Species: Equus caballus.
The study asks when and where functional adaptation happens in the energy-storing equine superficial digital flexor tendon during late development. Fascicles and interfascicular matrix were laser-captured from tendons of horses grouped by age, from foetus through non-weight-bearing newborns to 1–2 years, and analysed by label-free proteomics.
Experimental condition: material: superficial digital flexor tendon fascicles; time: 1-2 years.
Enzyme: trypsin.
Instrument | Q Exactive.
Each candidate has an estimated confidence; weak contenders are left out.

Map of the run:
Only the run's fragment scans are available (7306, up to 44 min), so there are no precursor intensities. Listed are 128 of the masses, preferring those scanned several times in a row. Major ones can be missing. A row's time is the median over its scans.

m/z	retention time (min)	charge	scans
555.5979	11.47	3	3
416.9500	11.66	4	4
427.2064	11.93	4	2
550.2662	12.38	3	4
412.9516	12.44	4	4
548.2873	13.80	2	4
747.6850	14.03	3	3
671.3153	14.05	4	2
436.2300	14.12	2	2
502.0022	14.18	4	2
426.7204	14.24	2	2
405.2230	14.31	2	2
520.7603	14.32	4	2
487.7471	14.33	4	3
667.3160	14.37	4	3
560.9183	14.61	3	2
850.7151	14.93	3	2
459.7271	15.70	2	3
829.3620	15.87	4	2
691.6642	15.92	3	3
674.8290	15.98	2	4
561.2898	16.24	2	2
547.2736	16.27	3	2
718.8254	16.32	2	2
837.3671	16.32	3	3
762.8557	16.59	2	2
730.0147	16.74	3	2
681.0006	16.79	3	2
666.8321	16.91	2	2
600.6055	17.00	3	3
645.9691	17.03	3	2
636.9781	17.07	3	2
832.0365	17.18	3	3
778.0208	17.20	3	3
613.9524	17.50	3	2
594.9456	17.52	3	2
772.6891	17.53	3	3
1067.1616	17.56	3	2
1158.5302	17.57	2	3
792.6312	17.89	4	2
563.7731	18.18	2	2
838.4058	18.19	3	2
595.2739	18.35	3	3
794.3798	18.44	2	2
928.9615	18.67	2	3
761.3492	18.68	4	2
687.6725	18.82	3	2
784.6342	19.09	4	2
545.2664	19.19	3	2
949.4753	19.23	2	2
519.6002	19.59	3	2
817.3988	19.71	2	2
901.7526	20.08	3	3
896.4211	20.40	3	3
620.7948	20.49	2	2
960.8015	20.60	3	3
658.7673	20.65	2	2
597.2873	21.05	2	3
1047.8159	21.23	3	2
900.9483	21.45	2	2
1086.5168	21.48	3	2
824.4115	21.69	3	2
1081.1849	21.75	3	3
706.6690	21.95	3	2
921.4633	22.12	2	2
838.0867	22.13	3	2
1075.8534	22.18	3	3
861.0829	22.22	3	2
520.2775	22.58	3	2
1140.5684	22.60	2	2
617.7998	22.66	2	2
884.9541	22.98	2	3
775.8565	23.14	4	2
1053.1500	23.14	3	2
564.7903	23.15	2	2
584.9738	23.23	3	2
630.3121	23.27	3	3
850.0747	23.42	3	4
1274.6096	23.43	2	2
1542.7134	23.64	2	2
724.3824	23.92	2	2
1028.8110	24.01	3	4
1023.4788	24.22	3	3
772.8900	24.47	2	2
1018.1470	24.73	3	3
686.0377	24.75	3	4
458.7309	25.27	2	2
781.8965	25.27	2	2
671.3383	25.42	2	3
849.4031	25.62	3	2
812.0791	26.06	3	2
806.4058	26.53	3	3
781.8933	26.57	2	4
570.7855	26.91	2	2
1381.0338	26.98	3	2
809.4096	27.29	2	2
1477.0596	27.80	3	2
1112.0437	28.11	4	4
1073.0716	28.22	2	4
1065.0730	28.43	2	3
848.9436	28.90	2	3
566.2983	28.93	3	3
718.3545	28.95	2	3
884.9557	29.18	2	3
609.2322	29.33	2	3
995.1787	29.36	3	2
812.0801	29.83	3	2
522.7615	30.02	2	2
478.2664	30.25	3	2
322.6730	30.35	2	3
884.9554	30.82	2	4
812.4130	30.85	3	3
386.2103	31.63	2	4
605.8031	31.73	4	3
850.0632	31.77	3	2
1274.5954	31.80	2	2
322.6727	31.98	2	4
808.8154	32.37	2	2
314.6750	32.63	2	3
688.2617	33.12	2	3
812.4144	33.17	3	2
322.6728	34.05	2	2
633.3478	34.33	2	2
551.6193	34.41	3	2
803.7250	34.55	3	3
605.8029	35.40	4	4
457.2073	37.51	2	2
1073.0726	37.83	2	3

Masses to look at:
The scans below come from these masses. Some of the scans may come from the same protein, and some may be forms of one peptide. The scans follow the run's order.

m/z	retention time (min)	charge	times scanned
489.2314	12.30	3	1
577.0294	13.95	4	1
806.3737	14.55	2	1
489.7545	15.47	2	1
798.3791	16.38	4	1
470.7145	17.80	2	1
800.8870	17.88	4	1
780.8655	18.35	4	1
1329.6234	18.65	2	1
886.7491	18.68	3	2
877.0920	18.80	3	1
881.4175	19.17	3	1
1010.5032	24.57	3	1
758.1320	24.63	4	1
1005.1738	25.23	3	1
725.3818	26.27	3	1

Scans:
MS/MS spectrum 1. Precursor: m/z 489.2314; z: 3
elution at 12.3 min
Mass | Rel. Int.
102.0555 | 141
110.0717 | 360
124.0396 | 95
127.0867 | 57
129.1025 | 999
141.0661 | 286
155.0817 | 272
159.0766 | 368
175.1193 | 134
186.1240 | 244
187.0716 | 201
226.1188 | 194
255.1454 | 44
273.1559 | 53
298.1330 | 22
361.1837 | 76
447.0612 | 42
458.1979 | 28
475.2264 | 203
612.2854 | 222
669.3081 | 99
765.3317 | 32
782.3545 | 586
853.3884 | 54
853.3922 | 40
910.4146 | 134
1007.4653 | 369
Suggested sequence: GESGKPGAP[+15.9949]GHNGER (90%)
Source protein: Collagen type III alpha 1 chain (COL3A1, A0A9L0T3T3)
Peaks accounted for: 782.3545 is y(7); 1007.4653 is y(10); 159.0766 is a(2); 110.0717 is imm H; 155.0817 is int. PG; 186.1240 is int. GK; 612.2854 is y(5); 475.2264 is y(4); 187.0716 is b(2); 226.1188 is int. PGA; 102.0555 is imm E; 175.1193 is y(1); 910.4146 is y(9); 669.3081 is y(6); 361.1837 is y(3); 127.0867 is int. PG-CO; 273.1559 is int. SGK; 255.1454 is int. SGK-H2O; 853.3922 is y(8); 765.3317 is y(7)-NH3; 458.1979 is y(4)-NH3; 298.1330 is y(5)-NH3++

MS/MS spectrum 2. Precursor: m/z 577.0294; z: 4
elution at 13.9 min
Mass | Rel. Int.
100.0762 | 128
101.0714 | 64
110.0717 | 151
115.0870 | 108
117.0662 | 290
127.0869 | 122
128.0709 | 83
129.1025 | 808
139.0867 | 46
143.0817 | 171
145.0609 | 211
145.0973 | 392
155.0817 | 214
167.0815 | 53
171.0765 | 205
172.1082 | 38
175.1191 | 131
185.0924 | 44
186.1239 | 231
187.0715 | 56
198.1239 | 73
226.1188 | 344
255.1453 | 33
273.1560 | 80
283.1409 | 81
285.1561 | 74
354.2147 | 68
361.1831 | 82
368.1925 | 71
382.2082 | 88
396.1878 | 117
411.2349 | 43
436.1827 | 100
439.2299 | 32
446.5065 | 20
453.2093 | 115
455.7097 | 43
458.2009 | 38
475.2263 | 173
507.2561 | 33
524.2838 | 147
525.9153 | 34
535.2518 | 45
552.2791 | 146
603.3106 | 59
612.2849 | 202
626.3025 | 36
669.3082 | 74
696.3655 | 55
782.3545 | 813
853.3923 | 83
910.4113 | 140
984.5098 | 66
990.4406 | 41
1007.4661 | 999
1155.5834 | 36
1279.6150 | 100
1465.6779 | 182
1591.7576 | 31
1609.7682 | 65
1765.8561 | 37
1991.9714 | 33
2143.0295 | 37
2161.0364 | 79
Suggested sequence: GSP[+15.9949]GP[+15.9949]QGVKGESGKPGAP[+15.9949]GHNGER (45%) / anything else (55%)
Source protein: Collagen type III alpha 1 chain (COL3A1, A0A9L0T3T3), if the peptide is right
Peaks accounted for: 1007.4661 is y(10); 782.3545 is y(7); 226.1188 is int. PGA; 117.0662 is a(2); 186.1239 is int. KG; 155.0817 is int. PG; 145.0609 is b(2); 171.0765 is int. P[+15.9949]G; 612.2849 is y(5); 1465.6779 is y(15); 475.2263 is y(4); 143.0817 is int. P[+15.9949]G-CO; 110.0717 is imm H; 910.4113 is y(9); 175.1191 is y(1); 127.0869 is int. PG-CO; 396.1878 is int. PGAP[+15.9949]G; 1279.6150 is y(13); 853.3923 is y(8); 361.1831 is y(3); 273.1560 is int. SGK; 2161.0364 is y(22); 669.3082 is y(6); 285.1561 is int. QGV; 354.2147 is int. KPGA; 101.0714 is imm Q; 187.0715 is int. GE; 185.0924 is int. AP[+15.9949]; 455.7097 is y(9)++; 990.4406 is y(10)-NH3; 458.2009 is y(4)-NH3; 2143.0295 is y(22)-H2O; 255.1453 is int. SGK-H2O

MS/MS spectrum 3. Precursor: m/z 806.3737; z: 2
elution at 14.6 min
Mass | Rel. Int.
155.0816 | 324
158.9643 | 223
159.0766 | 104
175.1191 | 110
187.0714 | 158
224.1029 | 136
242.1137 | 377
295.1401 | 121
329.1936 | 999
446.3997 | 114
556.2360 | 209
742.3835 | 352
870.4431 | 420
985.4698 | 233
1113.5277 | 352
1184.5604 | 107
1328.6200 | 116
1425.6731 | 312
Suggested sequence: GEPGSAGADGAP[+15.9949]GKDGPR (70%) / anything else (30%)
Source protein: Collagen type III alpha 1 chain (COL3A1, A0A9L0T3T3), if the peptide is right
Peaks accounted for: 329.1936 is y(3); 870.4431 is y(9); 242.1137 is int. PGS; 1113.5277 is y(12); 742.3835 is y(7); 155.0816 is int. PG; 1425.6731 is y(16); 985.4698 is y(10); 556.2360 is b(7); 187.0714 is b(2); 224.1029 is int. PGS-H2O; 1328.6200 is y(15); 175.1191 is y(1); 1184.5604 is y(13); 159.0766 is a(2)

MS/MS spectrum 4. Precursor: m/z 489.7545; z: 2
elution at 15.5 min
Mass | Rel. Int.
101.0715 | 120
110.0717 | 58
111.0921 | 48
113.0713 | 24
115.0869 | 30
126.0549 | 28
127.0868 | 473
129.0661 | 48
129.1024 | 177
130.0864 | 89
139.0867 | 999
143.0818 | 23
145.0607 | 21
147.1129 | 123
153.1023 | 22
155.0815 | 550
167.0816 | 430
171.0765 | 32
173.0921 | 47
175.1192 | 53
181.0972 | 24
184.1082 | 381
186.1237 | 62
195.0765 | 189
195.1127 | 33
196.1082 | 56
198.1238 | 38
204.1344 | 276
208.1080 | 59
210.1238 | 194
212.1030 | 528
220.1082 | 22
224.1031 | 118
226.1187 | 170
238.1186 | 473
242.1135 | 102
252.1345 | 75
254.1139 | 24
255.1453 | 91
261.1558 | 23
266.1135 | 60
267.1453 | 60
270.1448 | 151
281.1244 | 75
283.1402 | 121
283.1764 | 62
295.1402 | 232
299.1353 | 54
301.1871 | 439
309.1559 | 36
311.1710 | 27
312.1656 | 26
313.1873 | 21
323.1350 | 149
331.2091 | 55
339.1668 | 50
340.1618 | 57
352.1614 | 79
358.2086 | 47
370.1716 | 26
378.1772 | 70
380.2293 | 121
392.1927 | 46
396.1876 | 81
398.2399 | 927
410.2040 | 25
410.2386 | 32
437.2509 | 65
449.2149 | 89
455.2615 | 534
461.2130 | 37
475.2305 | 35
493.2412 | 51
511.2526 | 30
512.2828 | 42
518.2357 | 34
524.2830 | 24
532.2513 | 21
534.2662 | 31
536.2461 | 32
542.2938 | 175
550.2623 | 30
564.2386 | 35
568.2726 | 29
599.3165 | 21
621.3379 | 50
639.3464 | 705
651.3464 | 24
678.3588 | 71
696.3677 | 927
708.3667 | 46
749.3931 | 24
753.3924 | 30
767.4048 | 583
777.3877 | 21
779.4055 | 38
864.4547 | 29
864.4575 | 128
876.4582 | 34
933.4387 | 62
Suggested sequence: [+57.0215]-GPAGPSGPPGK (85%) / anything else (15%)
Source protein: Collagen type III alpha 1 chain (COL3A1, A0A9L0T3T3)
Peaks accounted for: 696.3677 is y(8); 398.2399 is y(4); 639.3464 is y(7); 767.4048 is y(9); 155.0815 is int. GP; 455.2615 is y(5); 212.1030 is b(2); 127.0868 is int. GP-CO; 301.1871 is y(3); 184.1082 is a(2); 204.1344 is y(2); 129.1024 is y(1)-H2O; 542.2938 is y(6); 226.1187 is int. PAG; 864.4575 is y(10); 147.1129 is y(1); 283.1402 is b(3); 380.2293 is y(4)-H2O; 101.0715 is int. AG-CO; 224.1031 is int. GPS-H2O; 242.1135 is int. GPS; 255.1453 is a(3); 130.0864 is y(1)-NH3; 252.1345 is int. GPP; 678.3588 is y(8)-H2O; 283.1764 is y(3)-H2O; 186.1237 is y(2)-H2O; 340.1618 is b(4); 299.1353 is int. GPSG; 493.2412 is int. PSGPPG; 339.1668 is int. PSGP; 621.3379 is y(7)-H2O; 129.0661 is int. AG; 309.1559 is int. GPPG; 195.1127 is int. PP; 311.1710 is y(7)-H2O++; 312.1656 is a(4); 410.2040 is int. PAGPS; 749.3931 is y(9)-H2O; 524.2830 is y(6)-H2O; 145.0607 is int. SG

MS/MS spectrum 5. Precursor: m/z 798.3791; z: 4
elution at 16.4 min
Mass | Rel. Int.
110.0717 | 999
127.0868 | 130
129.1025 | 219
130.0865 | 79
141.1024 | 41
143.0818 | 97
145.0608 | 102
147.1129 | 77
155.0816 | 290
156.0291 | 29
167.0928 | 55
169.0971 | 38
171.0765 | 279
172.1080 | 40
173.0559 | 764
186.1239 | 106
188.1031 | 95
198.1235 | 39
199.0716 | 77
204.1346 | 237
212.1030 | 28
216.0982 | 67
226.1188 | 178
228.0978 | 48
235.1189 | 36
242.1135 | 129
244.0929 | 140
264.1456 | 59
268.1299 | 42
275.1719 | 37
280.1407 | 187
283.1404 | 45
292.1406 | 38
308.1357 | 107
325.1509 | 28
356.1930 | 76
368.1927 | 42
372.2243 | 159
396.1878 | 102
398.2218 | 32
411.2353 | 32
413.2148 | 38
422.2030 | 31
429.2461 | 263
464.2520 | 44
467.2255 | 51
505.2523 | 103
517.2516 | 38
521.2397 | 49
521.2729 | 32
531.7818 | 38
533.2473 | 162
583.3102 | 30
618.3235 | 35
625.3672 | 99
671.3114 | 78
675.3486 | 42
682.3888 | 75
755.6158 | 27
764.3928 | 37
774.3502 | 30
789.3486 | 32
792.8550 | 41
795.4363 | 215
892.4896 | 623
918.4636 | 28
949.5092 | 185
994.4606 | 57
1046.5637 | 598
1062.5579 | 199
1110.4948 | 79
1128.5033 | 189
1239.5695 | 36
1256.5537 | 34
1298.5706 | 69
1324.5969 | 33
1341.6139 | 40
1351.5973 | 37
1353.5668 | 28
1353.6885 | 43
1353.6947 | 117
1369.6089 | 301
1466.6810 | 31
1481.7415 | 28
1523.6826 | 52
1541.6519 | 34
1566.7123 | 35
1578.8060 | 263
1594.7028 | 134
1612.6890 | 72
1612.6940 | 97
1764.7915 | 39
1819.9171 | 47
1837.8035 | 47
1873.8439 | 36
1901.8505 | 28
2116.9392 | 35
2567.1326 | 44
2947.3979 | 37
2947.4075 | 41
Suggested sequence: DGAP[+15.9949]GGKGDRGENGSP[+15.9949]GAPGAPGHP[+15.9949]GPP[+15.9949]GPVGPAGK (55%) / DGAP[+15.9949]GGKGDRGENGSP[+15.9949]GAPGAP[+15.9949]GHPGPP[+15.9949]GPVGPAGK (15%) / anything else (30%)
Too few site-determining ions to place the modification firmly.
Source protein: Collagen type III alpha 1 chain (COL3A1, A0A9L0T3T3), if the peptide is right
Peaks accounted for, assuming the first: 110.0717 is imm H; 173.0559 is b(2); 892.4896 is y(10); 155.0816 is int. PG; 171.0765 is int. P[+15.9949]G; 429.2461 is y(5); 1578.8060 is y(18); 204.1346 is y(2); 129.1025 is y(1)-H2O; 795.4363 is y(9); 1062.5579 is y(12); 949.5092 is y(11); 226.1188 is int. GAP; 372.2243 is y(4); 244.0929 is b(3); 127.0868 is int. PG-CO; 242.1135 is int. GAP[+15.9949]; 308.1357 is int. GHP[+15.9949]; 186.1239 is y(2)-H2O; 396.1878 is int. P[+15.9949]GAPG; 145.0608 is a(2); 625.3672 is y(7); 143.0818 is int. P[+15.9949]G-CO; 1612.6940 is b(18); 130.0865 is y(1)-NH3; 147.1129 is y(1); 356.1930 is int. P[+15.9949]GGK; 682.3888 is y(8); 216.0982 is a(3); 467.2255 is int. P[+15.9949]GAPGA; 228.0978 is int. P[+15.9949]GG; 1837.8035 is b(21); 1819.9171 is y(21); 283.1404 is int. GAPG; 464.2520 is int. PP[+15.9949]GPV; 1353.6885 is y(15); 268.1299 is int. P[+15.9949]GP; 2947.4075 is y(33); 141.1024 is int. AP-CO; 169.0971 is int. AP; 292.1406 is int. PGH; 413.2148 is int. P[+15.9949]GGKG; 517.2516 is int. PGAPGH; 531.7818 is y(12)++; 275.1719 is y(3); 1541.6519 is b(17); 398.2218 is y(9)++; 521.2729 is int. PP[+15.9949]GPVG; 1481.7415 is y(17); 325.1509 is int. GPP[+15.9949]G; 1353.5668 is b(15)-H2O

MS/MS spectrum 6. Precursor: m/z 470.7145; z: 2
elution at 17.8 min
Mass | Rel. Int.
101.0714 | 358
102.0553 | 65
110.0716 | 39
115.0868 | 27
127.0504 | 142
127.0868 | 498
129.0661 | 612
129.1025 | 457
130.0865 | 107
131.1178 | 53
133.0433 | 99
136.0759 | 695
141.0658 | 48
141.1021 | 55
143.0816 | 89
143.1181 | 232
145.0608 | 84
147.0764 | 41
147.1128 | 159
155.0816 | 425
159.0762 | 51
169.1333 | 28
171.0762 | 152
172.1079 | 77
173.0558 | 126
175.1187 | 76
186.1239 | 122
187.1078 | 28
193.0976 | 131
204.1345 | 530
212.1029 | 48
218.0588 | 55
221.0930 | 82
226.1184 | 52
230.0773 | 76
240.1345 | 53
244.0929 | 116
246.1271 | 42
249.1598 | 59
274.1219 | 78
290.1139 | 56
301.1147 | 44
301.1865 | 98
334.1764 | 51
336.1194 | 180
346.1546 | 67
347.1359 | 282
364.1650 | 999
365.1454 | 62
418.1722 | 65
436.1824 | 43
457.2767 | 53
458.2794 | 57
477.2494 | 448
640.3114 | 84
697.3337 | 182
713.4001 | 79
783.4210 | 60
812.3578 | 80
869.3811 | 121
Suggested sequence: AGDGYIC[+57.0215]GK (99%)
Source protein: Thrombospondin-4 (THBS4, F7E0P3)
Peaks accounted for: 364.1650 is y(3); 136.0759 is imm Y; 129.0661 is b(2); 204.1345 is y(2); 129.1025 is y(1)-H2O; 477.2494 is y(4); 101.0714 is a(2); 347.1359 is y(3)-NH3; 697.3337 is y(6); 336.1194 is int. DGY; 147.1128 is y(1); 193.0976 is int. GY-CO; 173.0558 is int. GD; 186.1239 is y(2)-H2O; 869.3811 is y(8); 244.0929 is b(3); 130.0865 is y(1)-NH3; 133.0433 is imm C(cam); 640.3114 is y(5); 145.0608 is int. GD-CO; 221.0930 is int. GY; 812.3578 is y(7); 274.1219 is int. IC[+57.0215]; 230.0773 is int. GDG; 346.1546 is y(3)-H2O; 218.0588 is int. C[+57.0215]G; 334.1764 is int. GYI; 301.1147 is b(4); 246.1271 is int. IC[+57.0215]-CO; 187.1078 is y(2)-NH3

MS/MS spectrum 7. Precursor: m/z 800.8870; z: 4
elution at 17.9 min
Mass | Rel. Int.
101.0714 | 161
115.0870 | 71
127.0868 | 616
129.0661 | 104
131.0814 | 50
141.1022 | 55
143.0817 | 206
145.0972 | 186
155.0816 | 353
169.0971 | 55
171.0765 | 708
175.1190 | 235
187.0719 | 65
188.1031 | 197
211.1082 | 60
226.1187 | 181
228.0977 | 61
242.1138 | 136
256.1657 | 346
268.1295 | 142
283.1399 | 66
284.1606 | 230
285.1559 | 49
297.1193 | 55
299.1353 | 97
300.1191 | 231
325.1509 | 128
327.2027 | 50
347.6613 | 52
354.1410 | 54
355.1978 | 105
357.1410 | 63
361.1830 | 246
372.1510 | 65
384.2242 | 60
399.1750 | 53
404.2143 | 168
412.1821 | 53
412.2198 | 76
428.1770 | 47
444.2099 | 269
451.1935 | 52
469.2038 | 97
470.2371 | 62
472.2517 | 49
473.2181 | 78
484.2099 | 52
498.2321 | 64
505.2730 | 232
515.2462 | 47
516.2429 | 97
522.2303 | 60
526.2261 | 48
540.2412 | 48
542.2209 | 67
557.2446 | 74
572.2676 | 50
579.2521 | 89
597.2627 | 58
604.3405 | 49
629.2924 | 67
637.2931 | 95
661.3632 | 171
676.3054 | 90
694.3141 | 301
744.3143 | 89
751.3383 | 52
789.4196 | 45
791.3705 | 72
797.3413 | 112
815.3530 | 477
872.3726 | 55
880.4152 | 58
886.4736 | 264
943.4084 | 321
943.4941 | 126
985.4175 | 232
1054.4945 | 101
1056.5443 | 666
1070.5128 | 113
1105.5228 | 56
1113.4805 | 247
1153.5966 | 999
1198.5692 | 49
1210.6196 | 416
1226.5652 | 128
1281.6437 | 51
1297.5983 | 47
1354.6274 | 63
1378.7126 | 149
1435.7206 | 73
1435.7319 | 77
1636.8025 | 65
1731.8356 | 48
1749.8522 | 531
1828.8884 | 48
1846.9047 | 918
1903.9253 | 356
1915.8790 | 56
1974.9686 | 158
Suggested sequence: unknown

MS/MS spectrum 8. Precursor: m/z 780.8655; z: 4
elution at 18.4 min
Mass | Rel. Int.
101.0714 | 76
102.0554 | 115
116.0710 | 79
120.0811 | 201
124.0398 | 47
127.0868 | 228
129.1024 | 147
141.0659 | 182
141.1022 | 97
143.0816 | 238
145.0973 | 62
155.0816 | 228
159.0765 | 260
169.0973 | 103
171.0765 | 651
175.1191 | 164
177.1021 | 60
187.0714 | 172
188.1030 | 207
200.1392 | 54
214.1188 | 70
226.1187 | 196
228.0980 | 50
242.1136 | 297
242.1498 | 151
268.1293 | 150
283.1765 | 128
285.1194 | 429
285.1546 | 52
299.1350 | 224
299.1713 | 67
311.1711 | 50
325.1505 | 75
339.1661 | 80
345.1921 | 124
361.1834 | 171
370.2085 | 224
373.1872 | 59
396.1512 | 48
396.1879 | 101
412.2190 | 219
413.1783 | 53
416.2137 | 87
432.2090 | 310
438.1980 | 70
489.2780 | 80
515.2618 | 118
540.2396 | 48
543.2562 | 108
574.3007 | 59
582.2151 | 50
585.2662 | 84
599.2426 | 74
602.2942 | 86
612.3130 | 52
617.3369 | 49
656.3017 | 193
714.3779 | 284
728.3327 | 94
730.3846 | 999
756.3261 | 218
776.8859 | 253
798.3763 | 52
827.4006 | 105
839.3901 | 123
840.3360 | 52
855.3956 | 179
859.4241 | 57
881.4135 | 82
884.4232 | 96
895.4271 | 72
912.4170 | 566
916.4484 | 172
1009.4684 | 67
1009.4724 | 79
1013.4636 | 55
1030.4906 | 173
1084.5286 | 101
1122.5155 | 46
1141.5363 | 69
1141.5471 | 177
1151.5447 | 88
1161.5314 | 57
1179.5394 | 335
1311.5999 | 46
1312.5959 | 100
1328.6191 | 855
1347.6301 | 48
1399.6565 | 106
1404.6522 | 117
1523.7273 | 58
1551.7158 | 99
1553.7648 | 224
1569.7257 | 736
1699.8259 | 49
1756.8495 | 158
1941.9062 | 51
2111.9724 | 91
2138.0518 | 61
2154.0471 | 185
Suggested sequence: GGP[+15.9949]GERGEVGPP[+15.9949]GPAGFP[+15.9949]GAP[+15.9949]GQNGEP[+15.9949]GAKGER (70%) / anything else (30%)
Source protein: Collagen type III alpha 1 chain (COL3A1, A0A9L0T3T3), if the peptide is right
Peaks accounted for: 730.3846 is y(7); 1328.6191 is y(13); 1569.7257 is y(16); 171.0765 is int. GP[+15.9949]; 912.4170 is b(10); 285.1194 is b(4); 1179.5394 is b(13); 242.1136 is int. P[+15.9949]GA; 159.0765 is int. GE-CO; 143.0816 is int. GP[+15.9949]-CO; 127.0868 is int. GP-CO; 155.0816 is int. GP; 370.2085 is int. P[+15.9949]GAK; 299.1350 is int. P[+15.9949]GQ; 756.3261 is b(8); 120.0811 is imm F; 226.1187 is int. GPA; 656.3017 is y(13)-NH3++; 855.3956 is b(9); 1030.4906 is y(10); 916.4484 is y(9); 187.0714 is int. GE; 361.1834 is y(3); 175.1191 is y(1); 268.1293 is int. GPP[+15.9949]; 1404.6522 is b(16); 102.0554 is imm E; 543.2562 is int. P[+15.9949]GPAGF; 1399.6565 is y(14); 827.4006 is a(9); 169.0973 is int. PA; 396.1879 is int. P[+15.9949]GPAG; 1551.7158 is b(17); 141.1022 is int. PA-CO; 884.4232 is a(10); 728.3327 is a(8); 2111.9724 is y(22); 1151.5447 is a(13); 489.2780 is y(4); 339.1661 is int. P[+15.9949]GPA; 101.0714 is imm Q; 325.1505 is int. GPP[+15.9949]G; 599.2426 is int. P[+15.9949]GQNGE; 1009.4684 is b(11); 373.1872 is int. PAGF; 1523.7273 is a(17); 1161.5314 is b(13)-H2O; 859.4241 is y(8); 1013.4636 is y(10)-NH3; 200.1392 is int. AK; 413.1783 is int. P[+15.9949]GQN; 1941.9062 is y(20); 228.0980 is b(3); 617.3369 is y(6); 1347.6301 is b(15); 396.1512 is b(5)-H2O; 540.2396 is int. P[+15.9949]GAP[+15.9949]GQ; 1311.5999 is y(13)-NH3; 1122.5155 is b(12)

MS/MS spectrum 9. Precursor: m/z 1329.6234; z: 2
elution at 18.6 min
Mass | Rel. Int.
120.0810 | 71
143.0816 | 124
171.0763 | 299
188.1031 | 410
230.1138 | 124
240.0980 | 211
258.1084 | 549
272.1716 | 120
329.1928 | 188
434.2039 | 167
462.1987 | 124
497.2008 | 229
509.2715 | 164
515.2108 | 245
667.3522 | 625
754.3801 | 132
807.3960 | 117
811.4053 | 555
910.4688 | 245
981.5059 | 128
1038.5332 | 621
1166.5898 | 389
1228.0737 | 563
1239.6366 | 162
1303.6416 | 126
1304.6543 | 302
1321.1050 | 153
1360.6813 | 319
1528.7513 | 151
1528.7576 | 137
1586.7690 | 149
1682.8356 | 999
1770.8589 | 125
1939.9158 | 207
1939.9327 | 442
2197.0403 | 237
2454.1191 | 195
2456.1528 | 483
Suggested sequence: GFP[+15.9949]GSP[+15.9949]GSP[+15.9949]GSPGPAGHQGAVGSP[+15.9949]GPAGPR (65%) / anything else (35%)
Source protein: Collagen type III alpha 1 chain (COL3A1, A0A9L0T3T3), if the peptide is right
Peaks accounted for: 1682.8356 is y(19); 667.3522 is y(7); 1038.5332 is y(12); 811.4053 is y(9); 258.1084 is int. P[+15.9949]GS; 1939.9327 is y(22); 1166.5898 is y(13); 1360.6813 is y(15); 171.0763 is int. P[+15.9949]G; 910.4688 is y(10); 515.2108 is int. P[+15.9949]GSP[+15.9949]GS; 2197.0403 is y(25); 240.0980 is int. P[+15.9949]GS-H2O; 2454.1191 is y(28); 329.1928 is y(3); 434.2039 is a(5); 1321.1050 is precursor-NH3++; 1528.7576 is y(17); 754.3801 is y(8); 981.5059 is y(11); 1303.6416 is y(14); 462.1987 is b(5); 143.0816 is int. P[+15.9949]G-CO; 272.1716 is y(2); 120.0810 is imm F

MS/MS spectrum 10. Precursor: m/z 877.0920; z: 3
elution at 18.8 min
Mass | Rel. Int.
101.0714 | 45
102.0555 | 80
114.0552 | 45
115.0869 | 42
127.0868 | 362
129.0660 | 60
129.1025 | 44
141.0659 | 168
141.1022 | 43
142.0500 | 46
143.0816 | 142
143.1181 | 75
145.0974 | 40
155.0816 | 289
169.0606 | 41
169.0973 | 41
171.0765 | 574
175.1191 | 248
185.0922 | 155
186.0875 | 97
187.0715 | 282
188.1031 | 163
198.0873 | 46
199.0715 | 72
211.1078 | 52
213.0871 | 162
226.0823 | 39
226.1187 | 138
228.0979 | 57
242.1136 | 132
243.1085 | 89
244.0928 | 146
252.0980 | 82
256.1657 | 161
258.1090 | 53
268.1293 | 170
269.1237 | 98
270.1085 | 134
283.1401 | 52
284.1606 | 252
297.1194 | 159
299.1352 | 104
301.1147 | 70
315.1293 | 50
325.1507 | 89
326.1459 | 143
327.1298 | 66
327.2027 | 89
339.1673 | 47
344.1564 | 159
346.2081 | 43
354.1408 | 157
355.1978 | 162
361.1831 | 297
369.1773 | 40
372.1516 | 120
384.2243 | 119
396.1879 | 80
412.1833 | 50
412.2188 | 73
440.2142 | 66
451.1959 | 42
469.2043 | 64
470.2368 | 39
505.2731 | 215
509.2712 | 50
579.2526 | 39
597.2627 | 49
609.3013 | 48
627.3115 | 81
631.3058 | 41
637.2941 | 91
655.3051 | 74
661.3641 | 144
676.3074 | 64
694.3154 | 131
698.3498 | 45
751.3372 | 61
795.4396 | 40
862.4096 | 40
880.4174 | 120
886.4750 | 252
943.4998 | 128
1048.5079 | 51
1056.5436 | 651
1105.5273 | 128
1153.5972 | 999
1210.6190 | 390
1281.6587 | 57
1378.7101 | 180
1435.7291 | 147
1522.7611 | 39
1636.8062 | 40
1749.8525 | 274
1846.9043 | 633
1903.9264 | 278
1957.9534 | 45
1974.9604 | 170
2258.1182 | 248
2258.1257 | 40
Suggested sequence: no peptide assigned

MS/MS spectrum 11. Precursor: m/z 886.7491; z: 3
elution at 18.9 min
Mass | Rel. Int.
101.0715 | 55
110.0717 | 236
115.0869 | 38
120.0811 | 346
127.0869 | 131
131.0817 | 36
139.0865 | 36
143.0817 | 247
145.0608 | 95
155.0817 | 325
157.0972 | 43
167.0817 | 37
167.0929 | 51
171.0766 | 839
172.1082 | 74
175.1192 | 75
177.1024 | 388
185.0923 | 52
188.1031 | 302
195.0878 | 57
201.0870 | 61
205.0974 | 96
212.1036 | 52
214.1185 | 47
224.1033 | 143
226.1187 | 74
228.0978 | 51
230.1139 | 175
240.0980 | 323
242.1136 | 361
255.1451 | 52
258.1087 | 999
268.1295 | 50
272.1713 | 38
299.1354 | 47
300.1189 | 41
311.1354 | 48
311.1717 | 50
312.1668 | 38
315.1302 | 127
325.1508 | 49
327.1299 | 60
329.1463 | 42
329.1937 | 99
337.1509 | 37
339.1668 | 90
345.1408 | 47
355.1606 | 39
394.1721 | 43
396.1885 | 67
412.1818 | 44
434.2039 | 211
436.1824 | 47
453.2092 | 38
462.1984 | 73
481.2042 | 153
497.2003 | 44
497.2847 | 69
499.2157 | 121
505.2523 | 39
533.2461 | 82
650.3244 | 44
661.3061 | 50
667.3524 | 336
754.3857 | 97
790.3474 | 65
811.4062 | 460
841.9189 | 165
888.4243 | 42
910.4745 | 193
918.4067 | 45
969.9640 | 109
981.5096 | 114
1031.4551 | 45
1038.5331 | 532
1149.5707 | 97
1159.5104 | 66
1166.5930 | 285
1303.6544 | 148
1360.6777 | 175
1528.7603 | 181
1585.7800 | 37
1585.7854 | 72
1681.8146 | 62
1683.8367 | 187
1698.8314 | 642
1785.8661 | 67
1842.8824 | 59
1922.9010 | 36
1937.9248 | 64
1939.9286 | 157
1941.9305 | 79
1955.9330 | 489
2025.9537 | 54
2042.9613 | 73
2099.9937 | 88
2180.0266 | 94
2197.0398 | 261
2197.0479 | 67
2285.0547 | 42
Suggested sequence: GFP[+15.9949]GSPGSP[+15.9949]GSP[+15.9949]GPAGHQGAVGSP[+15.9949]GPAGPR (55%) / GFP[+15.9949]GSP[+15.9949]GSPGSP[+15.9949]GPAGHQGAVGSP[+15.9949]GPAGPR (10%) / anything else (35%)
Too few site-determining ions to place the modification firmly.
Source protein: Collagen type III alpha 1 chain (COL3A1, A0A9L0T3T3), if the peptide is right
Peaks accounted for, assuming the first: 258.1087 is int. P[+15.9949]GS; 171.0766 is int. P[+15.9949]G; 1698.8314 is y(19); 1038.5331 is y(12); 1955.9330 is y(22); 811.4062 is y(9); 177.1024 is a(2); 242.1136 is int. GSP; 120.0811 is imm F; 667.3524 is y(7); 155.0817 is int. PG; 240.0980 is int. P[+15.9949]GS-H2O; 1166.5930 is y(13); 2197.0398 is y(25); 143.0817 is int. P[+15.9949]G-CO; 110.0717 is imm H; 434.2039 is a(5); 910.4745 is y(10); 1528.7603 is y(17); 1360.6777 is y(15); 1303.6544 is y(14); 224.1033 is int. GSP-H2O; 127.0869 is int. PG-CO; 315.1302 is int. GSP[+15.9949]G; 499.2157 is int. P[+15.9949]GSPGS; 981.5096 is y(11); 969.9640 is y(22)-NH3++; 329.1937 is y(3); 754.3857 is y(8); 1149.5707 is y(13)-NH3; 205.0974 is b(2); 145.0608 is int. GS; 2180.0266 is y(25)-NH3; 339.1668 is int. P[+15.9949]GPA; 2099.9937 is y(24); 533.2461 is int. P[+15.9949]GPAGH; 175.1192 is y(1); 226.1187 is int. GPA; 2042.9613 is y(23); 462.1984 is b(5); 1585.7854 is y(18); 497.2847 is y(5); 1785.8661 is y(20); 396.1885 is int. P[+15.9949]GPAG; 1937.9248 is y(22)-H2O; 1681.8146 is y(19)-NH3; 201.0870 is int. SP[+15.9949]; 1842.8824 is y(21); 195.0878 is int. GH; 101.0715 is imm Q; 2025.9537 is y(23)-NH3; 255.1451 is y(2)-NH3; 185.0923 is int. SP; 167.0929 is int. GH-CO; 268.1295 is int. P[+15.9949]GP; 345.1408 is int. SP[+15.9949]GS; 299.1354 is int. GSPG; 650.3244 is y(7)-NH3; 412.1818 is int. P[+15.9949]GSPG; 157.0972 is int. VG; 329.1463 is int. SPGS; 355.1606 is int. P[+15.9949]GSP; 312.1668 is y(3)-NH3; 272.1713 is y(2); 167.0817 is int. SP-H2O

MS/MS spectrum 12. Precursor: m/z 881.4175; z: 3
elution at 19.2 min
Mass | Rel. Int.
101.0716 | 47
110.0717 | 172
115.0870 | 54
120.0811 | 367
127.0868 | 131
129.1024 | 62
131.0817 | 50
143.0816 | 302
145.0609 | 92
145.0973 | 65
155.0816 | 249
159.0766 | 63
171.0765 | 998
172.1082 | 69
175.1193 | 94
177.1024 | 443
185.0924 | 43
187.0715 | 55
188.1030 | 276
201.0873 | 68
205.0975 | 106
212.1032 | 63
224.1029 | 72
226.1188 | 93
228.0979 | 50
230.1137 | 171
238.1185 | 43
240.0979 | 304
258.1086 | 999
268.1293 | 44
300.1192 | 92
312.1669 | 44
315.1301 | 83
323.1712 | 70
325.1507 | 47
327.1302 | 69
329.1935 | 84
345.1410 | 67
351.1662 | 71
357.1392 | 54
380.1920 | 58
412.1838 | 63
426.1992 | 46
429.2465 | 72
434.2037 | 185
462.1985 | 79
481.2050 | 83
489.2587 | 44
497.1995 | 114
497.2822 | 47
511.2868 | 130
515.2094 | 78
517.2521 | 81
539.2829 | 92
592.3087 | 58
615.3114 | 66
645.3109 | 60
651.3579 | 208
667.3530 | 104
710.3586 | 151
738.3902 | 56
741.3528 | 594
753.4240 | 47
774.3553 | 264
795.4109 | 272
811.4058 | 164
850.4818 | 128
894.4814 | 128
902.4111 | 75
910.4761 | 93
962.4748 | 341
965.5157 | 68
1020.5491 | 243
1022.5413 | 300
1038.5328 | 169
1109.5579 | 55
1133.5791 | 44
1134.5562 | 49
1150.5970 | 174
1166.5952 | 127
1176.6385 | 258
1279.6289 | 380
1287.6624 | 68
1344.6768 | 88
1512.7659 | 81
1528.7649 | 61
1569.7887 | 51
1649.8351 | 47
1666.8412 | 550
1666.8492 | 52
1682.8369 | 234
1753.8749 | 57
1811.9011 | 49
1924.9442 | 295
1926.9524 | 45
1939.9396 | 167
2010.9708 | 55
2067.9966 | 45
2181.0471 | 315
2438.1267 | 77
Suggested sequence: GFP[+15.9949]GSP[+15.9949]GSP[+15.9949]GSPGPAGHQGAVGSPGPAGPR (55%) / GFP[+15.9949]GSP[+15.9949]GSPGSP[+15.9949]GPAGHQGAVGSPGPAGPR (15%) / anything else (30%)
Too few site-determining ions to place the modification firmly.
Source protein: Collagen type III alpha 1 chain (COL3A1, A0A9L0T3T3), if the peptide is right
Peaks accounted for, assuming the first: 258.1086 is int. P[+15.9949]GS; 1666.8412 is y(19); 177.1024 is a(2); 120.0811 is imm F; 962.4748 is y(22)++; 2181.0471 is y(25); 240.0979 is int. P[+15.9949]GS-H2O; 1022.5413 is y(12); 795.4109 is y(9); 651.3579 is y(7); 434.2037 is a(5); 1150.5970 is y(13); 110.0717 is imm H; 894.4814 is y(10); 205.0975 is b(2); 175.1193 is y(1); 226.1188 is int. GPA; 1344.6768 is y(15); 329.1935 is y(3); 315.1301 is int. GSP[+15.9949]G; 517.2521 is int. PGPAGH; 1512.7659 is y(17); 462.1985 is b(5); 515.2094 is int. P[+15.9949]GSP[+15.9949]GS; 2438.1267 is y(28); 323.1712 is int. PGPA; 1287.6624 is y(14); 965.5157 is y(11); 345.1410 is int. SP[+15.9949]GS; 412.1838 is int. P[+15.9949]GSPG; 380.1920 is int. PGPAG; 1753.8749 is y(20); 738.3902 is y(8); 2010.9708 is y(23); 1569.7887 is y(18); 101.0716 is imm Q; 497.2822 is y(5); 2067.9966 is y(24); 312.1669 is y(3)-NH3; 1133.5791 is y(13)-NH3

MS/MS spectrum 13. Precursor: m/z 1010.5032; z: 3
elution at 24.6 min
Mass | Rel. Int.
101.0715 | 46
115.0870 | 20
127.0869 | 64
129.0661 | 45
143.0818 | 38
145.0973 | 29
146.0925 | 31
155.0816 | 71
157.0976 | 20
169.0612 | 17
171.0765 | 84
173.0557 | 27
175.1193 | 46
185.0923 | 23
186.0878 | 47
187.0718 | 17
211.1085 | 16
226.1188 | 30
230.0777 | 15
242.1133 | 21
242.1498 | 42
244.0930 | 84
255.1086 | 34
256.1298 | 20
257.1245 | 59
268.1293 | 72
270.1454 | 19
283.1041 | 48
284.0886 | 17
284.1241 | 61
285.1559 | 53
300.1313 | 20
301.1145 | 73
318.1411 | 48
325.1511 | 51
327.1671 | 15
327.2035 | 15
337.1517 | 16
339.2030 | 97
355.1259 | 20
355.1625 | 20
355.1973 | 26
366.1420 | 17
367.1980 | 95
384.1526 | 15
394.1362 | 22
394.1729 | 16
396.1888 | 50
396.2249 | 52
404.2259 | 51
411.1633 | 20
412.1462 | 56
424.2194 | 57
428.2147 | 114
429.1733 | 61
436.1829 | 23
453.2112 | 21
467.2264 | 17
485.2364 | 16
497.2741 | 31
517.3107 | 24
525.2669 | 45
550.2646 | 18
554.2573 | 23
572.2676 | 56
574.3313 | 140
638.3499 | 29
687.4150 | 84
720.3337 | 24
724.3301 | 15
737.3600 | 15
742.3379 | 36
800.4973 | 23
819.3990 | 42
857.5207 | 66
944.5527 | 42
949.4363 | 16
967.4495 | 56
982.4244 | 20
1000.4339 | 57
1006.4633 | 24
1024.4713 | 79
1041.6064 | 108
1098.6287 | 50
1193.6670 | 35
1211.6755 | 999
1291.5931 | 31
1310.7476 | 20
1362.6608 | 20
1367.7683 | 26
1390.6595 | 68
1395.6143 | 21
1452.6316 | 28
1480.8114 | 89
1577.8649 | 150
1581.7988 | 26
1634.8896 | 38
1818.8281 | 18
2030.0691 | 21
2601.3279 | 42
Suggested sequence: GDAGQP[+15.9949]GEKGSP[+15.9949]GPQGPP[+15.9949]GVP[+15.9949]GPSGLIGITGAR (65%) / anything else (35%)
Source protein: Collagen type III alpha 1 chain (COL3A1, A0A9L0T3T3), if the peptide is right
Peaks accounted for: 1211.6755 is y(13); 1577.8649 is y(17); 574.3313 is y(6); 428.2147 is int. P[+15.9949]GEK; 1041.6064 is y(11); 367.1980 is int. PP[+15.9949]GV; 1480.8114 is y(16); 244.0930 is b(3); 687.4150 is y(7); 171.0765 is int. P[+15.9949]G; 301.1145 is b(4); 268.1293 is int. P[+15.9949]GP; 155.0816 is int. GP; 857.5207 is y(9); 127.0869 is int. GP-CO; 429.1733 is b(5); 257.1245 is int. AGQ; 1000.4339 is b(11); 412.1462 is b(5)-NH3; 572.2676 is int. P[+15.9949]GEKGS; 325.1511 is int. GPP[+15.9949]G; 404.2259 is y(4); 1098.6287 is y(12); 396.1888 is int. P[+15.9949]GPQ; 283.1041 is b(4)-H2O; 186.0878 is int. GQ; 101.0715 is imm Q; 175.1193 is y(1); 525.2669 is int. P[+15.9949]GPSGL; 129.0661 is int. AG; 944.5527 is y(10); 2601.3279 is y(28); 143.0818 is int. P[+15.9949]G-CO; 1634.8896 is y(18); 1193.6670 is y(13)-H2O; 226.1188 is int. PQ; 1452.6316 is b(16); 173.0557 is b(2); 1367.7683 is y(15); 355.1973 is int. PSGL; 517.3107 is y(5); 800.4973 is y(8); 185.0923 is int. PS; 242.1133 is int. QP[+15.9949]; 1395.6143 is b(15); 2030.0691 is y(22); 453.2112 is int. P[+15.9949]GPQG; 355.1625 is int. SP[+15.9949]GP; 411.1633 is b(5)-H2O; 982.4244 is b(11)-H2O; 157.0976 is int. GV; 1310.7476 is y(14); 270.1454 is int. P[+15.9949]GV; 1818.8281 is b(20); 550.2646 is int. P[+15.9949]GPQGP; 187.0718 is int. DA; 485.2364 is int. P[+15.9949]GEKG; 211.1085 is int. PP[+15.9949]; 327.1671 is int. GVP[+15.9949]G

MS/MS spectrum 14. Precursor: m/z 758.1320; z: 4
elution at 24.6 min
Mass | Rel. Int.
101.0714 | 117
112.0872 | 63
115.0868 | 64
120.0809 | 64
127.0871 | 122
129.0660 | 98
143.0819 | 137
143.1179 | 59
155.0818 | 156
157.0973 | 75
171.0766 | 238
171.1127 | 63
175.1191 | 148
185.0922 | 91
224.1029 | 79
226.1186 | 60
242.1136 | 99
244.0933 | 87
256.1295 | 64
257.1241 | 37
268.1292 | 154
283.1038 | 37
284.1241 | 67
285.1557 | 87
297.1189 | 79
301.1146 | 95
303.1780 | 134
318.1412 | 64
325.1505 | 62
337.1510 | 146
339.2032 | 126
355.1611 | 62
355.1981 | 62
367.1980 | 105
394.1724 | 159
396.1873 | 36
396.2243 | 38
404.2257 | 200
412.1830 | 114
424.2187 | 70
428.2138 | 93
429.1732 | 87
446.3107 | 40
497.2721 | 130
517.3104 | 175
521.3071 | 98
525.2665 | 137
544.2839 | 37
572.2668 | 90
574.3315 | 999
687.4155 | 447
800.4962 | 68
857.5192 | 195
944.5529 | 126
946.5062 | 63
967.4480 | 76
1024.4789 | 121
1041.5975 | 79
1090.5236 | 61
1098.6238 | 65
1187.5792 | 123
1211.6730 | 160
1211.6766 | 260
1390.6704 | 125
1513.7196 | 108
Suggested sequence: GDAGQP[+15.9949]GEKGSP[+15.9949]GPQGPP[+15.9949]GVP[+15.9949]GPSGLIGITGAR (50%) / anything else (50%)
Source protein: Collagen type III alpha 1 chain (COL3A1, A0A9L0T3T3), if the peptide is right
Peaks accounted for: 574.3315 is y(6); 687.4155 is y(7); 171.0766 is int. P[+15.9949]G; 404.2257 is y(4); 857.5192 is y(9); 517.3104 is y(5); 1211.6730 is y(13); 155.0818 is int. GP; 268.1292 is int. P[+15.9949]GP; 175.1191 is y(1); 525.2665 is int. P[+15.9949]GPSGL; 143.0819 is int. P[+15.9949]G-CO; 303.1780 is y(3); 944.5529 is y(10); 127.0871 is int. GP-CO; 101.0714 is imm Q; 412.1830 is int. P[+15.9949]GPSG; 367.1980 is int. PP[+15.9949]GV; 242.1136 is int. QP[+15.9949]; 129.0660 is int. AG; 521.3071 is y(11)++; 301.1146 is b(4); 428.2138 is int. P[+15.9949]GEK; 185.0922 is int. PS; 572.2668 is int. P[+15.9949]GEKGS; 244.0933 is b(3); 429.1732 is b(5); 1041.5975 is y(11); 157.0973 is int. GV; 800.4962 is y(8); 1098.6238 is y(12); 112.0872 is imm R-NH3; 171.1127 is int. GL; 325.1505 is int. GPP[+15.9949]G; 355.1611 is int. SP[+15.9949]GP; 355.1981 is int. PSGL; 226.1186 is int. PQ; 143.1179 is int. GL-CO; 257.1241 is int. AGQ; 283.1038 is b(4)-H2O; 396.1873 is int. P[+15.9949]GPQ

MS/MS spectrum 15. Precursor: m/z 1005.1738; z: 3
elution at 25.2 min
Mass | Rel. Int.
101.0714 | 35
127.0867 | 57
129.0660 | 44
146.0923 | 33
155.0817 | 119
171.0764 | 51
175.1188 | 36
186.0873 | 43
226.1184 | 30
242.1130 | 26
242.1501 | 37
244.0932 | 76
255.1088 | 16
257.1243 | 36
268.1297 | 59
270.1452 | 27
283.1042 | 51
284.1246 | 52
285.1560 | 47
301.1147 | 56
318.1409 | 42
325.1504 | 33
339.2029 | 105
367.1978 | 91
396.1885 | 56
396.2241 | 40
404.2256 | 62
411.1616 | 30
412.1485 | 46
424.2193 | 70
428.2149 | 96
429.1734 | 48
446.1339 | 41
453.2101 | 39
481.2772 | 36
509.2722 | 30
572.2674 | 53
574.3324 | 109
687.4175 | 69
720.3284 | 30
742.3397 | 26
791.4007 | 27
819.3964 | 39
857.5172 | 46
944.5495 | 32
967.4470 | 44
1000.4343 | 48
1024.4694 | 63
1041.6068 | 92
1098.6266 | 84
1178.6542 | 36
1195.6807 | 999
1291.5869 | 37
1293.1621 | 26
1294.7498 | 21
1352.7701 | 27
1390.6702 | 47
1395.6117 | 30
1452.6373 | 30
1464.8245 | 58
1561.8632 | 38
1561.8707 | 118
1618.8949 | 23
Suggested sequence: GDAGQP[+15.9949]GEKGSP[+15.9949]GPQGPP[+15.9949]GVPGPSGLIGITGAR (65%) / anything else (35%)
Source protein: Collagen type III alpha 1 chain (COL3A1, A0A9L0T3T3), if the peptide is right
Peaks accounted for: 1195.6807 is y(13); 155.0817 is int. GP; 1561.8707 is y(17); 574.3324 is y(6); 428.2149 is int. P[+15.9949]GEK; 1041.6068 is y(11); 367.1978 is int. PP[+15.9949]GV; 1098.6266 is y(12); 244.0932 is b(3); 424.2193 is int. P[+15.9949]GVPG; 687.4175 is y(7); 404.2256 is y(4); 268.1297 is int. P[+15.9949]GP; 1464.8245 is y(16); 127.0867 is int. GP-CO; 301.1147 is b(4); 396.1885 is int. P[+15.9949]GPQ; 572.2674 is int. P[+15.9949]GEKGS; 171.0764 is int. P[+15.9949]G; 283.1042 is b(4)-H2O; 429.1734 is b(5); 1000.4343 is b(11); 412.1485 is b(5)-NH3; 857.5172 is y(9); 129.0660 is int. AG; 186.0873 is int. GQ; 453.2101 is int. P[+15.9949]GPQG; 1178.6542 is y(13)-NH3; 257.1243 is int. AGQ; 175.1188 is y(1); 101.0714 is imm Q; 325.1504 is int. GPP[+15.9949]G; 944.5495 is y(10); 411.1616 is b(5)-H2O; 1395.6117 is b(15); 226.1184 is int. PQ; 509.2722 is int. PGPSGL; 1452.6373 is b(16); 270.1452 is int. P[+15.9949]GV; 242.1130 is int. QP[+15.9949]; 1293.1621 is y(28)++; 1618.8949 is y(18); 1294.7498 is y(14)

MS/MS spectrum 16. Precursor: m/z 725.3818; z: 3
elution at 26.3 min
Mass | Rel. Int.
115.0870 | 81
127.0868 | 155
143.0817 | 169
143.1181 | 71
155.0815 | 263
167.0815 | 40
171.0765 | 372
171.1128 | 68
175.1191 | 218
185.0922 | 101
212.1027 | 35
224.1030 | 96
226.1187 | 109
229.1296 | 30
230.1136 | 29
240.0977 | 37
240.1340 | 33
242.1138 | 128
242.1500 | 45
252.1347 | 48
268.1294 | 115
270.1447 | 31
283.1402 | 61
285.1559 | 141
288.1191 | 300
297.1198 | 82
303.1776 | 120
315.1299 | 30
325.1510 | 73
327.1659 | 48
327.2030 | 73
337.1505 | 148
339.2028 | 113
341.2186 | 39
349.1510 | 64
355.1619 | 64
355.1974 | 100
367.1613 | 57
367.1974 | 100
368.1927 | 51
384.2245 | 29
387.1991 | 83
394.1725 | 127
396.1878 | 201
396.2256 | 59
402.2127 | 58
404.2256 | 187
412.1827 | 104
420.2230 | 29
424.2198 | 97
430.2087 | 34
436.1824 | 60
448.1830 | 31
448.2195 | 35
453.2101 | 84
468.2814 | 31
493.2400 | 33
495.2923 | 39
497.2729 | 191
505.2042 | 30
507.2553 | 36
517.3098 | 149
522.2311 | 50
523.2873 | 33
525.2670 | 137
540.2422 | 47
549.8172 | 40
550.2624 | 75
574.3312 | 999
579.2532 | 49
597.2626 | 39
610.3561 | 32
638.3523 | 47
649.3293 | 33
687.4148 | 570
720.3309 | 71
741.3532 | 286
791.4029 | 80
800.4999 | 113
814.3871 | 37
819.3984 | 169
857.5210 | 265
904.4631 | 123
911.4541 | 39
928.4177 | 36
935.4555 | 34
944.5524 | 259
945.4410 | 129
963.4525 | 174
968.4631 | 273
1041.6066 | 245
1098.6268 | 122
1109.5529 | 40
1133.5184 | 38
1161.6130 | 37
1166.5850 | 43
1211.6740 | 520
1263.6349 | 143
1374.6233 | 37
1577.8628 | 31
Suggested sequence: GSP[+15.9949]GPQGPP[+15.9949]GVP[+15.9949]GPSGLIGITGAR (70%) / anything else (30%)
Source protein: Collagen type III alpha 1 chain (COL3A1, A0A9L0T3T3), if the peptide is right
Peaks accounted for: 574.3312 is y(6); 687.4148 is y(7); 1211.6740 is y(13); 171.0765 is int. P[+15.9949]G; 857.5210 is y(9); 155.0815 is int. GP; 944.5524 is y(10); 1041.6066 is y(11); 175.1191 is y(1); 396.1878 is int. P[+15.9949]GPQ; 404.2256 is y(4); 963.4525 is b(11); 143.0817 is int. P[+15.9949]G-CO; 127.0868 is int. GP-CO; 517.3098 is y(5); 525.2670 is int. P[+15.9949]GPSGL; 945.4410 is b(11)-H2O; 242.1138 is int. GPS; 394.1725 is b(5)-H2O; 1098.6268 is y(12); 303.1776 is y(3); 268.1294 is int. P[+15.9949]GP; 800.4999 is y(8); 226.1187 is int. PQ; 412.1827 is b(5); 185.0922 is int. PS; 355.1974 is int. PSGL; 367.1974 is int. PP[+15.9949]GV; 224.1030 is int. GPS-H2O; 453.2101 is int. P[+15.9949]GPQG; 387.1991 is y(4)-NH3; 297.1198 is b(4)-H2O; 550.2624 is int. P[+15.9949]GPQGP; 325.1510 is int. GPP[+15.9949]G; 143.1181 is int. GL-CO; 171.1128 is int. GL; 355.1619 is int. SP[+15.9949]GP; 283.1402 is int. GPQ; 522.2311 is b(6)-H2O; 579.2532 is b(7)-H2O; 327.1659 is int. GVP[+15.9949]G; 540.2422 is b(6); 167.0815 is int. PS-H2O; 549.8172 is y(12)++; 341.2186 is int. GLIG; 597.2626 is b(7); 1133.5184 is b(13); 1374.6233 is b(16); 240.0977 is b(3)-H2O; 935.4555 is a(11); 493.2400 is int. PQGPP[+15.9949]; 1577.8628 is y(17); 468.2814 is int. PSGLI; 270.1447 is int. P[+15.9949]GV; 315.1299 is b(4); 229.1296 is y(2)-NH3; 230.1136 is a(3)

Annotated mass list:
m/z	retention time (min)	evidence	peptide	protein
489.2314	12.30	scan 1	GESGKPGAP[+15.9949]GHNGER	COL3A1
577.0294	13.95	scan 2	GSP[+15.9949]GP[+15.9949]QGVKGESGKPGAP[+15.9949]GHNGER (only a guess)	COL3A1, if the peptide is right
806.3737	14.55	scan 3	GEPGSAGADGAP[+15.9949]GKDGPR (uncertain)	COL3A1, if the peptide is right
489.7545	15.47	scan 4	[+57.0215]-GPAGPSGPPGK	COL3A1
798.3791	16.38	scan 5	DGAP[+15.9949]GGKGDRGENGSP[+15.9949]GAPGAPGHP[+15.9949]GPP[+15.9949]GPVGPAGK (uncertain)	COL3A1, if the peptide is right
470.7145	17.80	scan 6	AGDGYIC[+57.0215]GK	THBS4
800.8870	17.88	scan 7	unassigned	-
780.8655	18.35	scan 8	GGP[+15.9949]GERGEVGPP[+15.9949]GPAGFP[+15.9949]GAP[+15.9949]GQNGEP[+15.9949]GAKGER (uncertain)	COL3A1, if the peptide is right
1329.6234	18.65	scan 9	GFP[+15.9949]GSP[+15.9949]GSP[+15.9949]GSPGPAGHQGAVGSP[+15.9949]GPAGPR (uncertain)	COL3A1, if the peptide is right
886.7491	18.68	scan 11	GFP[+15.9949]GSPGSP[+15.9949]GSP[+15.9949]GPAGHQGAVGSP[+15.9949]GPAGPR (uncertain)	COL3A1, if the peptide is right
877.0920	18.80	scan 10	unassigned	-
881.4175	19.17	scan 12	GFP[+15.9949]GSP[+15.9949]GSP[+15.9949]GSPGPAGHQGAVGSPGPAGPR (uncertain)	COL3A1, if the peptide is right
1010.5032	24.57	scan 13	GDAGQP[+15.9949]GEKGSP[+15.9949]GPQGPP[+15.9949]GVP[+15.9949]GPSGLIGITGAR (uncertain)	COL3A1, if the peptide is right
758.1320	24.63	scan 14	GDAGQP[+15.9949]GEKGSP[+15.9949]GPQGPP[+15.9949]GVP[+15.9949]GPSGLIGITGAR (uncertain)	COL3A1, if the peptide is right
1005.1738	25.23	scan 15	GDAGQP[+15.9949]GEKGSP[+15.9949]GPQGPP[+15.9949]GVPGPSGLIGITGAR (uncertain)	COL3A1, if the peptide is right
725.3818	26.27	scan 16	GSP[+15.9949]GPQGPP[+15.9949]GVP[+15.9949]GPSGLIGITGAR (uncertain)	COL3A1, if the peptide is right

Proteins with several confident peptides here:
- Scans 1 and 4: 2 peptides of Collagen type III alpha 1 chain (COL3A1, A0A9L0T3T3). These scans cover residues 975-989 and 1137-1147 of its 1463 residues. Scans 2, 3, 5, 8, 9, 11, 12, 13, 14, 15 and 16 may belong here too.